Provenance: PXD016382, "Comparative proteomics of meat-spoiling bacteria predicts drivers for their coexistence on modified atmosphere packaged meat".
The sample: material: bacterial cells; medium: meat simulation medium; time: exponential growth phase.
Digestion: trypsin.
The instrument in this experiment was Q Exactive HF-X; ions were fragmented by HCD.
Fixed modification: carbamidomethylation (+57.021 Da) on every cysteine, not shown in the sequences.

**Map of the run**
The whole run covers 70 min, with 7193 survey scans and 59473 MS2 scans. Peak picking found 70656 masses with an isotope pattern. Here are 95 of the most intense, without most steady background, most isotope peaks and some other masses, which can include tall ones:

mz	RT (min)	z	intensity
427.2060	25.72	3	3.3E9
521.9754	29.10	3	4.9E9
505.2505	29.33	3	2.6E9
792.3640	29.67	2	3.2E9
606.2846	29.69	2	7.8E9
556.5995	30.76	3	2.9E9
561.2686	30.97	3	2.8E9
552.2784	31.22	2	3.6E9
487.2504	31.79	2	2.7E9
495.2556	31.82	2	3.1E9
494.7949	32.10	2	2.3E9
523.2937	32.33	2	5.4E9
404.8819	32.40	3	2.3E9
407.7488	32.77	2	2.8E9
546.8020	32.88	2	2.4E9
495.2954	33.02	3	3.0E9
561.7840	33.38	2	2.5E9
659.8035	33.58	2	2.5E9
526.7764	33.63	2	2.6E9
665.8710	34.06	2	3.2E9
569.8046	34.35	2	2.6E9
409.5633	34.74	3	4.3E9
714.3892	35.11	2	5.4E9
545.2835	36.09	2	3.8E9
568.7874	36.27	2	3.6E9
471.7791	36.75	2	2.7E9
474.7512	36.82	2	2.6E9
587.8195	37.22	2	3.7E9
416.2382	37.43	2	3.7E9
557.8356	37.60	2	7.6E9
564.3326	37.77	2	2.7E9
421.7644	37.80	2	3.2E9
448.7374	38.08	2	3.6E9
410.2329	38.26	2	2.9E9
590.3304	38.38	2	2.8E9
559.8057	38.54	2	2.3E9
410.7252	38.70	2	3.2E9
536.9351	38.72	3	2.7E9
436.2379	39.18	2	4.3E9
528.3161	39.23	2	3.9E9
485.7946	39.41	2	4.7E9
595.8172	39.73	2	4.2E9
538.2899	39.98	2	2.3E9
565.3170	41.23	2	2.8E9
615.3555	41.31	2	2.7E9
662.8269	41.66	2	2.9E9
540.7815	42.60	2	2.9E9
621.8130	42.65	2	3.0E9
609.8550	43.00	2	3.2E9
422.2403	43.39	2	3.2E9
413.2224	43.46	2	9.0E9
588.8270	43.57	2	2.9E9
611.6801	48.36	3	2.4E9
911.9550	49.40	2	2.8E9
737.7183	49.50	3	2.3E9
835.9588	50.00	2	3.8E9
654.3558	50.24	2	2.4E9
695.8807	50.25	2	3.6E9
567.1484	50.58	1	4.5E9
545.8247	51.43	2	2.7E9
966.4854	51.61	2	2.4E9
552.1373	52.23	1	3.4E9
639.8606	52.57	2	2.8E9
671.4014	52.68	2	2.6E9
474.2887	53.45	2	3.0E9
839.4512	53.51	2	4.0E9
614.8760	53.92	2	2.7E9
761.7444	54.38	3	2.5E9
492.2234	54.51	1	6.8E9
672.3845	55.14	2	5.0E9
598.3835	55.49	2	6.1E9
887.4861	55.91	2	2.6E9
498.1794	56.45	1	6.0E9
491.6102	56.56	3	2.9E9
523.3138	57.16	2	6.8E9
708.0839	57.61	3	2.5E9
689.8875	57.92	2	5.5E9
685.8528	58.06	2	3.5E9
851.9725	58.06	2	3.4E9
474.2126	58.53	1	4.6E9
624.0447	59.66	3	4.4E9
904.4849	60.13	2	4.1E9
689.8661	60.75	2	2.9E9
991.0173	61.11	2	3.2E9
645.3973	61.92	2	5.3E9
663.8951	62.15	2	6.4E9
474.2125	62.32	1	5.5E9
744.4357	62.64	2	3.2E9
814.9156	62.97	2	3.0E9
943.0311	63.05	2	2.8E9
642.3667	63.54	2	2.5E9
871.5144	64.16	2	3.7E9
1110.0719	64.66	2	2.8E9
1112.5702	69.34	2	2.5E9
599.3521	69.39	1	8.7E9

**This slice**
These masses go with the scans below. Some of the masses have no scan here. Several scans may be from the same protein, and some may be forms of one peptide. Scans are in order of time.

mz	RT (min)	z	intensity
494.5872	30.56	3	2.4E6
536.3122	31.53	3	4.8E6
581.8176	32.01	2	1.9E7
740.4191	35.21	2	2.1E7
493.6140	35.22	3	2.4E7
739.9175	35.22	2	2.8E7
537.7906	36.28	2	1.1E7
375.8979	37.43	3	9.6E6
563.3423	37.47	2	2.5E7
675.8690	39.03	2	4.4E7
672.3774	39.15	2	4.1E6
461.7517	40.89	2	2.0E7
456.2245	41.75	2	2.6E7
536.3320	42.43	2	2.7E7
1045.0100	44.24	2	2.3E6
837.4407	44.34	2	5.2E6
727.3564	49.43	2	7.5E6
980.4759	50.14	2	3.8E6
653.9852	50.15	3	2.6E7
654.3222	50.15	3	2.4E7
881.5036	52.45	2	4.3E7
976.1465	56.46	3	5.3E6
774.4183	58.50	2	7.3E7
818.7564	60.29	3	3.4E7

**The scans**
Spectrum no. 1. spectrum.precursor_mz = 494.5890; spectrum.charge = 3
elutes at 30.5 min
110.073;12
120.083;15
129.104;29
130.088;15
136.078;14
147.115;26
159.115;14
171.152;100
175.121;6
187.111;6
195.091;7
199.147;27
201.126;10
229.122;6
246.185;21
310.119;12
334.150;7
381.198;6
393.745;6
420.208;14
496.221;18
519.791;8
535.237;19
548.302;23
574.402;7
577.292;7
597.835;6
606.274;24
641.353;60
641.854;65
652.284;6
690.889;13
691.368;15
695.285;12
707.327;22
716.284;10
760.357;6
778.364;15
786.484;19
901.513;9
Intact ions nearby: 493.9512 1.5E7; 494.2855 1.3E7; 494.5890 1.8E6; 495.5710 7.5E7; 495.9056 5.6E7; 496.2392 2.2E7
Interpretation: VELHCHLDGSVSK picked at isotope +1
Estimated confidence: 0.20
Other possibilities: VDVQYVGSFGDPAK, 0.15
Source protein: adenosine deaminase (add, A0A7Z8D1R0), if the peptide is right
Fragment ions, taking the likeliest candidate: y1 at 147.115, b2 at 229.122, y1-17 at 130.088, a2 at 201.126, imm(H) at 110.073

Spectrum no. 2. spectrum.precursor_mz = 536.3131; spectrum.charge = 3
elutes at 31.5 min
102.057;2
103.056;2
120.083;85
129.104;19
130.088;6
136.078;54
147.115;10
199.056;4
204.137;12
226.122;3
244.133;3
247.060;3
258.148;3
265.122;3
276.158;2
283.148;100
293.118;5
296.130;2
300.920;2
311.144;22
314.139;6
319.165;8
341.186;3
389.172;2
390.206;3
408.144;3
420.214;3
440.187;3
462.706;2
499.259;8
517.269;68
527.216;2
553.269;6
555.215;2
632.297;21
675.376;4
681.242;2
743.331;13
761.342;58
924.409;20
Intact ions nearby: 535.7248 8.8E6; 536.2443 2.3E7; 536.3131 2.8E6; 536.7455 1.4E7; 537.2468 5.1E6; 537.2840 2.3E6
Interpretation: KKLSTTSSVEQLASK
Estimated confidence: 0.60
Other possibilities: n/a
Source protein: Capsular polysaccharide biosynthesis protein CpsC (CKN69_01915, A0A2R7ZYW1), if the peptide is right
Fragment ions: y1 at 147.115, y6 at 675.376, b2(2+) at 129.104, y1-17 at 130.088

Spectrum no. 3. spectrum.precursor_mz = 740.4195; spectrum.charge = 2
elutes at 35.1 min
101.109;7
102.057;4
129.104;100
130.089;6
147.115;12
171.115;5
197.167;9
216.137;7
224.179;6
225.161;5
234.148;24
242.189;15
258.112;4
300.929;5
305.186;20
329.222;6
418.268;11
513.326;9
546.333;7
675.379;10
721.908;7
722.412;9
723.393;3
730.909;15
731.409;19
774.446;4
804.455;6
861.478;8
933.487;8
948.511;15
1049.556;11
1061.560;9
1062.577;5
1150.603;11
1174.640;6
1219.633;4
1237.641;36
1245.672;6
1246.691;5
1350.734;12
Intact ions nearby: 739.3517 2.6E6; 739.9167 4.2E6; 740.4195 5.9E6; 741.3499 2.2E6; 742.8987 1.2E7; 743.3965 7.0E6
Interpretation: KLSTTSSVEQLASK picked at isotope +1
Estimated confidence: 0.99
Other possibilities: n/a
Source protein: Capsular polysaccharide biosynthesis protein CpsC (CKN69_01915, A0A2R7ZYW1)
Fragment ions: y1 at 147.115, y2 at 234.148, y3 at 305.186, y4 at 418.268, y5 at 546.333, y6 at 675.379, y7 at 774.446, y8 at 861.478, y9 at 948.511, y10 at 1049.556, y11 at 1150.603, y12 at 1237.641, y13 at 1350.734, b2 at 242.189, b3 at 329.222, b8 at 804.455, b10 at 1061.560, b11 at 1174.640, b12 at 1245.672, y1-18 at 129.104, y1-17 at 130.089, y2-18 at 216.137, y12-18 at 1219.633, b2-18 at 224.179, b2-17 at 225.161, a1 at 101.109, parent-18(2+) at 730.909, parent-17(2+) at 731.409, EQ internal at 258.112, imm(E) at 102.057

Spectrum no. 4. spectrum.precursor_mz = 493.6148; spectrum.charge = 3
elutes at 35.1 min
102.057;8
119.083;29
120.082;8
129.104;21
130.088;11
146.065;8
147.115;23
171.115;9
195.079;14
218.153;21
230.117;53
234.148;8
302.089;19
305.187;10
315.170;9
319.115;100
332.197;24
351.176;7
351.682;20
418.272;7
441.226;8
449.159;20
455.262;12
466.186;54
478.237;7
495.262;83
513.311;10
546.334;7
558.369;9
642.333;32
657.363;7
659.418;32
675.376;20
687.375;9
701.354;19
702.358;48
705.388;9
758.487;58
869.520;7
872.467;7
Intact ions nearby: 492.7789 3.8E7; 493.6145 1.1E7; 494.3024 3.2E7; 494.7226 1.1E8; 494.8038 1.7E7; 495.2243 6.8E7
Interpretation: KLSTTSSVEQLASK
Estimated confidence: 0.90
Other possibilities: n/a
Source protein: Capsular polysaccharide biosynthesis protein CpsC (CKN69_01915, A0A2R7ZYW1)
Fragment ions: y1 at 147.115, y2 at 234.148, y3 at 305.187, y4 at 418.272, y5 at 546.334, y6 at 675.376, b7 at 705.388, y1-18 at 129.104, y1-17 at 130.088, y6-18 at 657.363, b5-18 at 513.311, b7-18 at 687.375, imm(E) at 102.057

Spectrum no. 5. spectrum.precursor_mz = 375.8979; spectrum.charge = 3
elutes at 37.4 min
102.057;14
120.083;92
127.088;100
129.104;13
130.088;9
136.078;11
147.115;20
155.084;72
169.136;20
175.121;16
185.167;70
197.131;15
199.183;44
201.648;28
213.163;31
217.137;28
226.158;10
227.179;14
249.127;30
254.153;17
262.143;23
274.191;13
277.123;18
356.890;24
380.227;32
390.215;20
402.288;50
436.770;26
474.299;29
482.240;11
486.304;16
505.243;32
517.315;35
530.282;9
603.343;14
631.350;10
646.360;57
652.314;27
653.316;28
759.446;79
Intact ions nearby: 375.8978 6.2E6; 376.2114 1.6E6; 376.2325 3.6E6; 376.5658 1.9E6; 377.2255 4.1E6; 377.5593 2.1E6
Interpretation: GPVILEDVRK
Estimated confidence: 0.99
Other possibilities: n/a
Source protein: Capsular polysaccharide biosynthesis protein CpsC (CKN69_01915, A0A2R7ZYW1)
Fragment ions: y1 at 147.115, y3 at 402.288, y3(2+) at 201.648, y4 at 517.315, y5 at 646.360, y6 at 759.446, y6(2+) at 380.227, y7(2+) at 436.770, y8(2+) at 486.304, y9(3+) at 356.890, b2 at 155.084, b3 at 254.153, y1-18 at 129.104, y1-17 at 130.088, a2 at 127.088, a3 at 226.158, PV-28 internal at 169.136, VI-28 internal at 185.167, PV internal at 197.131, IL-28 internal at 199.183, VI internal at 213.163, IL internal at 227.179, imm(E) at 102.057

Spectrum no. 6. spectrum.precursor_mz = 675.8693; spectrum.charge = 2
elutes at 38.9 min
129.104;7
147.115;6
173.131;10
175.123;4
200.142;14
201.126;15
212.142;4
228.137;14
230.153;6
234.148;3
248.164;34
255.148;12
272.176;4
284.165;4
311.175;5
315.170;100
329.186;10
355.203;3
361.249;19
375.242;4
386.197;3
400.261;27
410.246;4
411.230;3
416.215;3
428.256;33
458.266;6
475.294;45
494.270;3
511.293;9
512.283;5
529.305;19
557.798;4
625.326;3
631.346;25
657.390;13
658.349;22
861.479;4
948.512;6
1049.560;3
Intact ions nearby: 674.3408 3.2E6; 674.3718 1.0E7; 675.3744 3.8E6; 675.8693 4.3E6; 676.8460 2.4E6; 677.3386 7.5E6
Interpretation: LSTTSSVEQLASK
Estimated confidence: 0.99
Other possibilities: n/a
Source protein: Capsular polysaccharide biosynthesis protein CpsC (CKN69_01915, A0A2R7ZYW1)
Fragment ions: y1 at 147.115, y2 at 234.148, y8 at 861.479, y9 at 948.512, y10 at 1049.560, b2 at 201.126, y1-18 at 129.104, y4-18 at 400.261, y5-17 at 529.305, y6-18(2+) at 329.186, b3-18 at 284.165, b7-18 at 658.349, a2 at 173.131

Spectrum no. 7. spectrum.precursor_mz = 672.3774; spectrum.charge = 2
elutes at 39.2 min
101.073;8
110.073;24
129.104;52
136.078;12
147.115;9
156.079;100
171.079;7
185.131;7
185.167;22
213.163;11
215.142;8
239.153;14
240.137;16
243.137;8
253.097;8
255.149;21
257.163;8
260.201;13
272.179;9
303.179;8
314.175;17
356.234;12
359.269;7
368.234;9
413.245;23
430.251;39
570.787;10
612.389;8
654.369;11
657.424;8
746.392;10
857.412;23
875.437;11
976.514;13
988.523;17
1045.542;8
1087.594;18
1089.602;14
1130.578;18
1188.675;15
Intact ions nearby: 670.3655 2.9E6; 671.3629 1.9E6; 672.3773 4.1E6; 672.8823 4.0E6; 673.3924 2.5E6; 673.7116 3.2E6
Interpretation: KQVLESYQLVH
Estimated confidence: 0.99
Other possibilities: n/a
Source protein: adenosine deaminase (add, A0A7Z8D1R0)
Fragment ions: y1 at 156.079, y2 at 255.149, y3 at 368.234, y6 at 746.392, y7 at 875.437, y8 at 988.523, y9 at 1087.594, b2 at 257.163, b3 at 356.234, b8 at 976.514, b9 at 1089.602, b10 at 1188.675, b2-18 at 239.153, b2-17 at 240.137, VL-28 internal at 185.167, VL internal at 213.163, LE-28 internal at 215.142, LE internal at 243.137, imm(Q) at 101.073, imm(H) at 110.073, imm(Y) at 136.078

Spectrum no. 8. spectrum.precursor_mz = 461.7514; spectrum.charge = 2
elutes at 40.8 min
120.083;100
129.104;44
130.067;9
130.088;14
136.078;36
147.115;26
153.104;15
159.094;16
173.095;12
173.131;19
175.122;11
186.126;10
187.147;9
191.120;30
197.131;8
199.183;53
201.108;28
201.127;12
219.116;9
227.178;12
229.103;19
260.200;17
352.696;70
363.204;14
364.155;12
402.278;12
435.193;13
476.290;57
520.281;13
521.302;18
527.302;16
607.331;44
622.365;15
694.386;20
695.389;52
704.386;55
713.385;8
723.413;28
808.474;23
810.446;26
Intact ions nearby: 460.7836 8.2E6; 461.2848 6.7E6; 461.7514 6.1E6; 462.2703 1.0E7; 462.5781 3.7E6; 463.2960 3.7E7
Interpretation: FAPMLSTR
Estimated confidence: 0.98
Other possibilities: n/a
Source protein: adenosine deaminase (add, A0A7Z8D1R0)
Fragment ions: y1 at 175.122, y3 at 363.204, y4 at 476.290, y5 at 607.331, y6 at 704.386, y6(2+) at 352.696, b2 at 219.116, a2 at 191.120, imm(F) at 120.083

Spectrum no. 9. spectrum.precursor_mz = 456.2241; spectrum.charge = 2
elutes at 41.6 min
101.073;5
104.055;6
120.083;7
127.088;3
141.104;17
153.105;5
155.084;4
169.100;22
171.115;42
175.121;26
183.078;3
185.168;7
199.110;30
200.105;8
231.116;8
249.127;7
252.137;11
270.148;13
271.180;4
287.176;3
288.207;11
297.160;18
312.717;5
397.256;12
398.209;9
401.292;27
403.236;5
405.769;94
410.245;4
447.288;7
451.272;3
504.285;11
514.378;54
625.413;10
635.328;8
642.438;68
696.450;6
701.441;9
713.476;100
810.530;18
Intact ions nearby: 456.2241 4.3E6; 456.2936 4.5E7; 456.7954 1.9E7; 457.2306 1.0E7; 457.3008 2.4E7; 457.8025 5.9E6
Interpretation: EFMTLDR
Estimated confidence: 0.90
Other possibilities: n/a
Source protein: adenosine deaminase (add, A0A7Z8D1R0)
Fragment ions: y1 at 175.121, y3 at 403.236, y4 at 504.285, y5 at 635.328, a2 at 249.127, imm(M) at 104.055, imm(F) at 120.083

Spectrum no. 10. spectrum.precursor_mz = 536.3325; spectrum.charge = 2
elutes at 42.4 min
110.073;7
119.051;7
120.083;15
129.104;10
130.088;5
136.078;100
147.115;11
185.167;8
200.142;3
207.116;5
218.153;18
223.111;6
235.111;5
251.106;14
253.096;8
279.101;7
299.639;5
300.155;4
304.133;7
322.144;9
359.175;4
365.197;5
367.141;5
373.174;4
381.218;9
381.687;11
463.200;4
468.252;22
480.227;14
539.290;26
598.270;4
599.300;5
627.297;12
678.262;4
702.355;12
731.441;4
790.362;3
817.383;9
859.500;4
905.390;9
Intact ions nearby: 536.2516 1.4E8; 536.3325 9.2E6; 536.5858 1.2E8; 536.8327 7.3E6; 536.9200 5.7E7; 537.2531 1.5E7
Interpretation: VIQSVVEGLK
Estimated confidence: 0.85
Other possibilities: n/a
Source protein: adenosine deaminase (add, A0A7Z8D1R0)
Fragment ions: y1 at 147.115, y7 at 731.441, y8 at 859.500, y1-17 at 130.088, a2 at 185.167

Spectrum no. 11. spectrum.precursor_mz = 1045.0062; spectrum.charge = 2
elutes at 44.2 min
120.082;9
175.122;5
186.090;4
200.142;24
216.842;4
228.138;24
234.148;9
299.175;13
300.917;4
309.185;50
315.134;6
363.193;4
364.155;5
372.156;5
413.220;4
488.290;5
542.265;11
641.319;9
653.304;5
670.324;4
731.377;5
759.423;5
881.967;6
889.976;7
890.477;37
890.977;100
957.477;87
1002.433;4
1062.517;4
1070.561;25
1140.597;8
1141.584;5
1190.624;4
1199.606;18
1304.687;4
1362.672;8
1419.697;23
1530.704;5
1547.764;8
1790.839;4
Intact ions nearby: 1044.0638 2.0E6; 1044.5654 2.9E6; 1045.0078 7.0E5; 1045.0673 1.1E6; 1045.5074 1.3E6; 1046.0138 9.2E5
Interpretation: NIANEQGYELPENEEALR
Estimated confidence: 0.99
Other possibilities: n/a
Source protein: adenosine deaminase (add, A0A7Z8D1R0)
Fragment ions: y1 at 175.122, y4 at 488.290, y6 at 731.377, y8 at 957.477, y9 at 1070.561, y10 at 1199.606, y11 at 1362.672, y12 at 1419.697, y13 at 1547.764, y15 at 1790.839, b2 at 228.138, b3 at 299.175, b4 at 413.220, b5 at 542.265, b6 at 670.324, b6-17 at 653.304, b9-17 at 1002.433, a2 at 200.142, AN internal at 186.090, ANE internal at 315.134, NEQ internal at 372.156

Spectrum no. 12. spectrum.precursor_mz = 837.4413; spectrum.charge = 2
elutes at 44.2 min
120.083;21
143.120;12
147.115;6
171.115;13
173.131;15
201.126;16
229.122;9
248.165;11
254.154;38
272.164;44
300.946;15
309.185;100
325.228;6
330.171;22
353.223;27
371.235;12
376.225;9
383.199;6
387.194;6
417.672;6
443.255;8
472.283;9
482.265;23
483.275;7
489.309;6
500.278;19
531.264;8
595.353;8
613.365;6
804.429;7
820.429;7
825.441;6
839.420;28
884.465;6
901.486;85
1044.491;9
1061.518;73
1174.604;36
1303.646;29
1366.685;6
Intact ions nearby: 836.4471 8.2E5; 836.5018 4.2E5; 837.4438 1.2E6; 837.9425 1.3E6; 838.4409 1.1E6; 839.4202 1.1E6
Interpretation: GITVEICPNSNLQTK
Estimated confidence: 0.99
Other possibilities: n/a
Source protein: adenosine deaminase (add, A0A7Z8D1R0)
Fragment ions: y1 at 147.115, y2 at 248.165, y3 at 376.225, y4 at 489.309, y7 at 804.429, y8 at 901.486, y9 at 1061.518, y9(2+) at 531.264, y10 at 1174.604, y11 at 1303.646, b2 at 171.115, b3 at 272.164, b4 at 371.235, b5 at 500.278, b6 at 613.365, y4-17 at 472.283, y8-17 at 884.465, y9-17 at 1044.491, b3-18 at 254.154, b4-18 at 353.223, b5-18 at 482.265, b6-18 at 595.353, a2 at 143.120, TV-28 internal at 173.131, TV internal at 201.126, VE internal at 229.122, TVE internal at 330.171, ITVE internal at 443.255

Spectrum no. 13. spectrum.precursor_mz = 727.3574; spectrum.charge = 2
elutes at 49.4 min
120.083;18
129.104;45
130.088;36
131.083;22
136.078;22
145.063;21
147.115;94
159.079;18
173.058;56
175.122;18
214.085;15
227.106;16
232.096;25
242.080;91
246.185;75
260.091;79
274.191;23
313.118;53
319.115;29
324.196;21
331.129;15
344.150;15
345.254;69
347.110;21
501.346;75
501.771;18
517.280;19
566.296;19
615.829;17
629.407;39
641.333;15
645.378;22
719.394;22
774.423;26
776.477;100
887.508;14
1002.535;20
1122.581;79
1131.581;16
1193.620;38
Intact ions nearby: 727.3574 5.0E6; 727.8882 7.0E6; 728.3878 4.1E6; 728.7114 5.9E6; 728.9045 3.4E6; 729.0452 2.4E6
Interpretation: DDPEILTYCISK
Estimated confidence: 0.60
Other possibilities: n/a
Source protein: adenosine deaminase (add, A0A7Z8D1R0), if the peptide is right
Fragment ions: y1 at 147.115, y1-17 at 130.088, imm(Y) at 136.078

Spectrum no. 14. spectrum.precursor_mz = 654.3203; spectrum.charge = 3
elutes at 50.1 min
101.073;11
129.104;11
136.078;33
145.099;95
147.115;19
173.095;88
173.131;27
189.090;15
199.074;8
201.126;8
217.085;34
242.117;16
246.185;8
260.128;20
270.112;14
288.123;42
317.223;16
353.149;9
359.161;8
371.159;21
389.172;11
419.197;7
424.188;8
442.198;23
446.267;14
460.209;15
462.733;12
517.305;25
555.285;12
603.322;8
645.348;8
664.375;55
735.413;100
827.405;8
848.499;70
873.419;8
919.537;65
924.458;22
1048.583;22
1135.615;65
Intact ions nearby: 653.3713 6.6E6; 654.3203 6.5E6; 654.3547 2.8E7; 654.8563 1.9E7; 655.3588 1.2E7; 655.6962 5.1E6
Interpretation: TVDKWENYPFEEFQK picked at isotope +1
Estimated confidence: 0.85
Other possibilities: n/a
Source protein: adenosine deaminase (add, A0A7Z8D1R0)
Fragment ions: y1 at 147.115, y6 at 827.405, y7 at 924.458, y7(2+) at 462.733, b2 at 201.126, b7 at 873.419, y1-18 at 129.104, a2 at 173.131, imm(Q) at 101.073, imm(Y) at 136.078

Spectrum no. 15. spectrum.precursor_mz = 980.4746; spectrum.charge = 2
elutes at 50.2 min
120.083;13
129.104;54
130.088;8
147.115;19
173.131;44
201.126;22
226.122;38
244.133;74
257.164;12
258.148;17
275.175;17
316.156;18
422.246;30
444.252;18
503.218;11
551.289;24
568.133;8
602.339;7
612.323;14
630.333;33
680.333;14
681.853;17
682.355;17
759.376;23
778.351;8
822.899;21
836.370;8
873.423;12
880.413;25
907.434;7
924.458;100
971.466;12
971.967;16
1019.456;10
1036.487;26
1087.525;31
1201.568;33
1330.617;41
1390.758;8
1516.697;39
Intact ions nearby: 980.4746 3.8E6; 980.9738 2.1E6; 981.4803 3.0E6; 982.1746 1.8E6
Interpretation: TVDKWENYPFEEFQK
Estimated confidence: 0.99
Other possibilities: n/a
Source protein: adenosine deaminase (add, A0A7Z8D1R0)
Fragment ions: y1 at 147.115, y2 at 275.175, y3 at 422.246, y4 at 551.289, y5 at 680.333, y7 at 924.458, y8 at 1087.525, y9 at 1201.568, y10 at 1330.617, y11 at 1516.697, y12(2+) at 822.899, y13(2+) at 880.413, b2 at 201.126, b3 at 316.156, b4 at 444.252, b5 at 630.333, b6 at 759.376, b7 at 873.423, b8 at 1036.487, y1-18 at 129.104, y1-17 at 130.088, y2-18 at 257.164, y2-17 at 258.148, y7-17 at 907.434, b5-18 at 612.323, b8-17 at 1019.456, a2 at 173.131, a5 at 602.339, parent-18(2+) at 971.466, parent-17(2+) at 971.967, DK internal at 244.133, PFEE internal at 503.218, PFEEFQ internal at 778.351, imm(F) at 120.083

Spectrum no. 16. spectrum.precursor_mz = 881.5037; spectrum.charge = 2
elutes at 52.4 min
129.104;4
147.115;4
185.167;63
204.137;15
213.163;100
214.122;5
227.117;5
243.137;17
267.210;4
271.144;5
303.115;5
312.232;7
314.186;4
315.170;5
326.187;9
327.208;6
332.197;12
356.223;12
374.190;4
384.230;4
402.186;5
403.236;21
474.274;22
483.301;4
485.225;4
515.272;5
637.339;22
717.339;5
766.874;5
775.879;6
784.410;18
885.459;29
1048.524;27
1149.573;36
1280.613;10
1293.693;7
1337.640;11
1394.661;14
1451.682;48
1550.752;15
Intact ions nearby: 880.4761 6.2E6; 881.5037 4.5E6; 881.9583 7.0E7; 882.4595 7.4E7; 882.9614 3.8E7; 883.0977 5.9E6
Interpretation: IEIITQQNSQVFTIK
Estimated confidence: 0.90
Other possibilities: n/a
Source protein: Capsular polysaccharide biosynthesis protein CpsC (CKN69_01915, A0A2R7ZYW1)
Fragment ions: y1 at 147.115, y11 at 1293.693, b2 at 243.137, b3 at 356.223

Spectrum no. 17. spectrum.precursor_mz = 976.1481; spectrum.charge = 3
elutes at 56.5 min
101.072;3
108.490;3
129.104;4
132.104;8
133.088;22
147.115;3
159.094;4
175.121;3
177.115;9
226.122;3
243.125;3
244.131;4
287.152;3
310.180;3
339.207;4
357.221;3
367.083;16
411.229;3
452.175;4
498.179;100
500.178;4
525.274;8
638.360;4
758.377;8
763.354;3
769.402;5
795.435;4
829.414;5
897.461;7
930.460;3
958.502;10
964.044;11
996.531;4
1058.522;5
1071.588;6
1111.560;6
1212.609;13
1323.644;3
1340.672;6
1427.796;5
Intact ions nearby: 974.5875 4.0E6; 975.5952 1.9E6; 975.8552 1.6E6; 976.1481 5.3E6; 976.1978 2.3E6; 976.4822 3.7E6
Interpretation: AKDESQVATQWNDLQTDVQMINTYK
Estimated confidence: 0.99
Other possibilities: n/a
Source protein: Capsular polysaccharide biosynthesis protein CpsC (CKN69_01915, A0A2R7ZYW1)
Fragment ions: y1 at 147.115, y2 at 310.180, y3 at 411.229, y4 at 525.274, y5 at 638.360, y6 at 769.402, y7 at 897.461, y8 at 996.531, y9 at 1111.560, y10 at 1212.609, y11 at 1340.672, b7 at 758.377, b8 at 829.414, b9 at 930.460, b10 at 1058.522, y1-18 at 129.104, y11-17 at 1323.644, imm(Q) at 101.072, imm(W) at 159.094

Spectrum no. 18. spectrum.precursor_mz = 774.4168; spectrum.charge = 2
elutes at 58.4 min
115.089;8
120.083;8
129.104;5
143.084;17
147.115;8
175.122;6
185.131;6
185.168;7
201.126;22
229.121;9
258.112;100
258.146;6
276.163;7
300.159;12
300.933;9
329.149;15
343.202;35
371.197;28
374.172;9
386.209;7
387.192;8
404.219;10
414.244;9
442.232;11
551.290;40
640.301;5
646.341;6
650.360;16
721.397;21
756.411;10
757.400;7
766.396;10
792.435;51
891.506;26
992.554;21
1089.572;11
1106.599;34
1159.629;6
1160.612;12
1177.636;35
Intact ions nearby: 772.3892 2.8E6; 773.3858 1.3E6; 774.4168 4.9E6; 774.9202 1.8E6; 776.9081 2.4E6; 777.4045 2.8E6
Interpretation: AADIANTVAAVFQEK
Estimated confidence: 0.99
Other possibilities: n/a
Source protein: Capsular polysaccharide biosynthesis protein CpsC (CKN69_01915, A0A2R7ZYW1)
Fragment ions: y1 at 147.115, y3 at 404.219, y4 at 551.290, y5 at 650.360, y6 at 721.397, y7 at 792.435, y8 at 891.506, y9 at 992.554, y10 at 1106.599, y11 at 1177.636, b2 at 143.084, b3 at 258.112, b4 at 371.197, b5 at 442.232, y1-18 at 129.104, y2-18 at 258.146, y3-18 at 386.209, y3-17 at 387.192, y10-17 at 1089.572, y11-18 at 1159.629, y11-17 at 1160.612, b7-17 at 640.301, a2 at 115.089, a4 at 343.202, IA internal at 185.131, TV internal at 201.126, DI internal at 229.121, ADI internal at 300.159, imm(F) at 120.083

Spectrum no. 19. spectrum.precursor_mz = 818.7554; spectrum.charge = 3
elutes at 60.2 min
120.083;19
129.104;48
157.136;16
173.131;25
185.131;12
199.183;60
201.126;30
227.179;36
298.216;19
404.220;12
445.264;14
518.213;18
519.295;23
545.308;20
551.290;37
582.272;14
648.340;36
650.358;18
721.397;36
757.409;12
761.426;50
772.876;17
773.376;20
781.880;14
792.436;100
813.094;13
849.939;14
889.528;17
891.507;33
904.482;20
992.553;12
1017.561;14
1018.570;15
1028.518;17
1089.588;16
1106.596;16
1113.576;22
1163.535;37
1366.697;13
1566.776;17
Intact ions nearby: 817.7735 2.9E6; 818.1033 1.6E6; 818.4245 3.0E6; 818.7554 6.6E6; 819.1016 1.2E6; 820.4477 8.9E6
Interpretation: VTDSDPYKAADIANTVAAVFQEK picked at isotope +1
Estimated confidence: 0.99
Other possibilities: n/a
Source protein: Capsular polysaccharide biosynthesis protein CpsC (CKN69_01915, A0A2R7ZYW1)
Fragment ions: y3 at 404.220, y4 at 551.290, y5 at 650.358, y6 at 721.397, y7 at 792.436, y8 at 891.507, y9 at 992.553, y10 at 1106.596, b2 at 201.126, b5 at 518.213, b11 at 1163.535, b11(2+) at 582.272, b15(2+) at 781.880, y1-18 at 129.104, b15-18(2+) at 772.876, a2 at 173.131, IA-28 internal at 157.136, IA internal at 185.131, imm(F) at 120.083, b15-18(2+) 13C at 773.376

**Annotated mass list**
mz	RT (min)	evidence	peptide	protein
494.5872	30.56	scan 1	VELHCHLDGSVSK picked at isotope +1 (only a guess)	add, if the peptide is right
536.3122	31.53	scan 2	KKLSTTSSVEQLASK (uncertain)	Capsular polysaccharide biosynthesis protein CpsC (A0A2R7ZYW1), if the peptide is right
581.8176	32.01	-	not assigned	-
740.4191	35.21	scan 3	KLSTTSSVEQLASK picked at isotope +1	Capsular polysaccharide biosynthesis protein CpsC (A0A2R7ZYW1)
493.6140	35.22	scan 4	KLSTTSSVEQLASK	Capsular polysaccharide biosynthesis protein CpsC (A0A2R7ZYW1)
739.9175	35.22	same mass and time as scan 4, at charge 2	KLSTTSSVEQLASK	Capsular polysaccharide biosynthesis protein CpsC (A0A2R7ZYW1)
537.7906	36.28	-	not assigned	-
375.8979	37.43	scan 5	GPVILEDVRK	Capsular polysaccharide biosynthesis protein CpsC (A0A2R7ZYW1)
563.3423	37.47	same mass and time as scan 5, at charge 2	GPVILEDVRK	Capsular polysaccharide biosynthesis protein CpsC (A0A2R7ZYW1)
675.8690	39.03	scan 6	LSTTSSVEQLASK	Capsular polysaccharide biosynthesis protein CpsC (A0A2R7ZYW1)
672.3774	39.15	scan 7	KQVLESYQLVH	add
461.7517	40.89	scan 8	FAPMLSTR	add
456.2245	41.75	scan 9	EFMTLDR	add
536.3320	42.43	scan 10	VIQSVVEGLK	add
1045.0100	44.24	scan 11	NIANEQGYELPENEEALR	add
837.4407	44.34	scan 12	GITVEICPNSNLQTK	add
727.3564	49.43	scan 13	DDPEILTYCISK (uncertain)	add, if the peptide is right
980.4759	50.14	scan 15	TVDKWENYPFEEFQK	add
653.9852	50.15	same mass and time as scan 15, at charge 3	TVDKWENYPFEEFQK	add
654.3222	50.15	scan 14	TVDKWENYPFEEFQK picked at isotope +1	add
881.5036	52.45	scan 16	IEIITQQNSQVFTIK	Capsular polysaccharide biosynthesis protein CpsC (A0A2R7ZYW1)
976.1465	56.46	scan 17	AKDESQVATQWNDLQTDVQMINTYK	Capsular polysaccharide biosynthesis protein CpsC (A0A2R7ZYW1)
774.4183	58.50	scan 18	AADIANTVAAVFQEK	Capsular polysaccharide biosynthesis protein CpsC (A0A2R7ZYW1)
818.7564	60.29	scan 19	VTDSDPYKAADIANTVAAVFQEK picked at isotope +1	Capsular polysaccharide biosynthesis protein CpsC (A0A2R7ZYW1)

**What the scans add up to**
- Scans 3, 4, 5, 6, 16, 17, 18 and 19: 7 peptides of Capsular polysaccharide biosynthesis protein CpsC (CKN69_01915, A0A2R7ZYW1). These scans cover residues 55-79 and 84-145 of its 244 residues. Scan 2 may belong here too.
- Scans 7, 8, 9, 10, 11, 12, 14 and 15: 7 peptides of adenosine deaminase (add, A0A7Z8D1R0). These scans cover residues 32-49, 104-111, 119-128, 243-272, 294-300 and 332-342 of its 342 residues. Scans 1 and 13 may belong here too.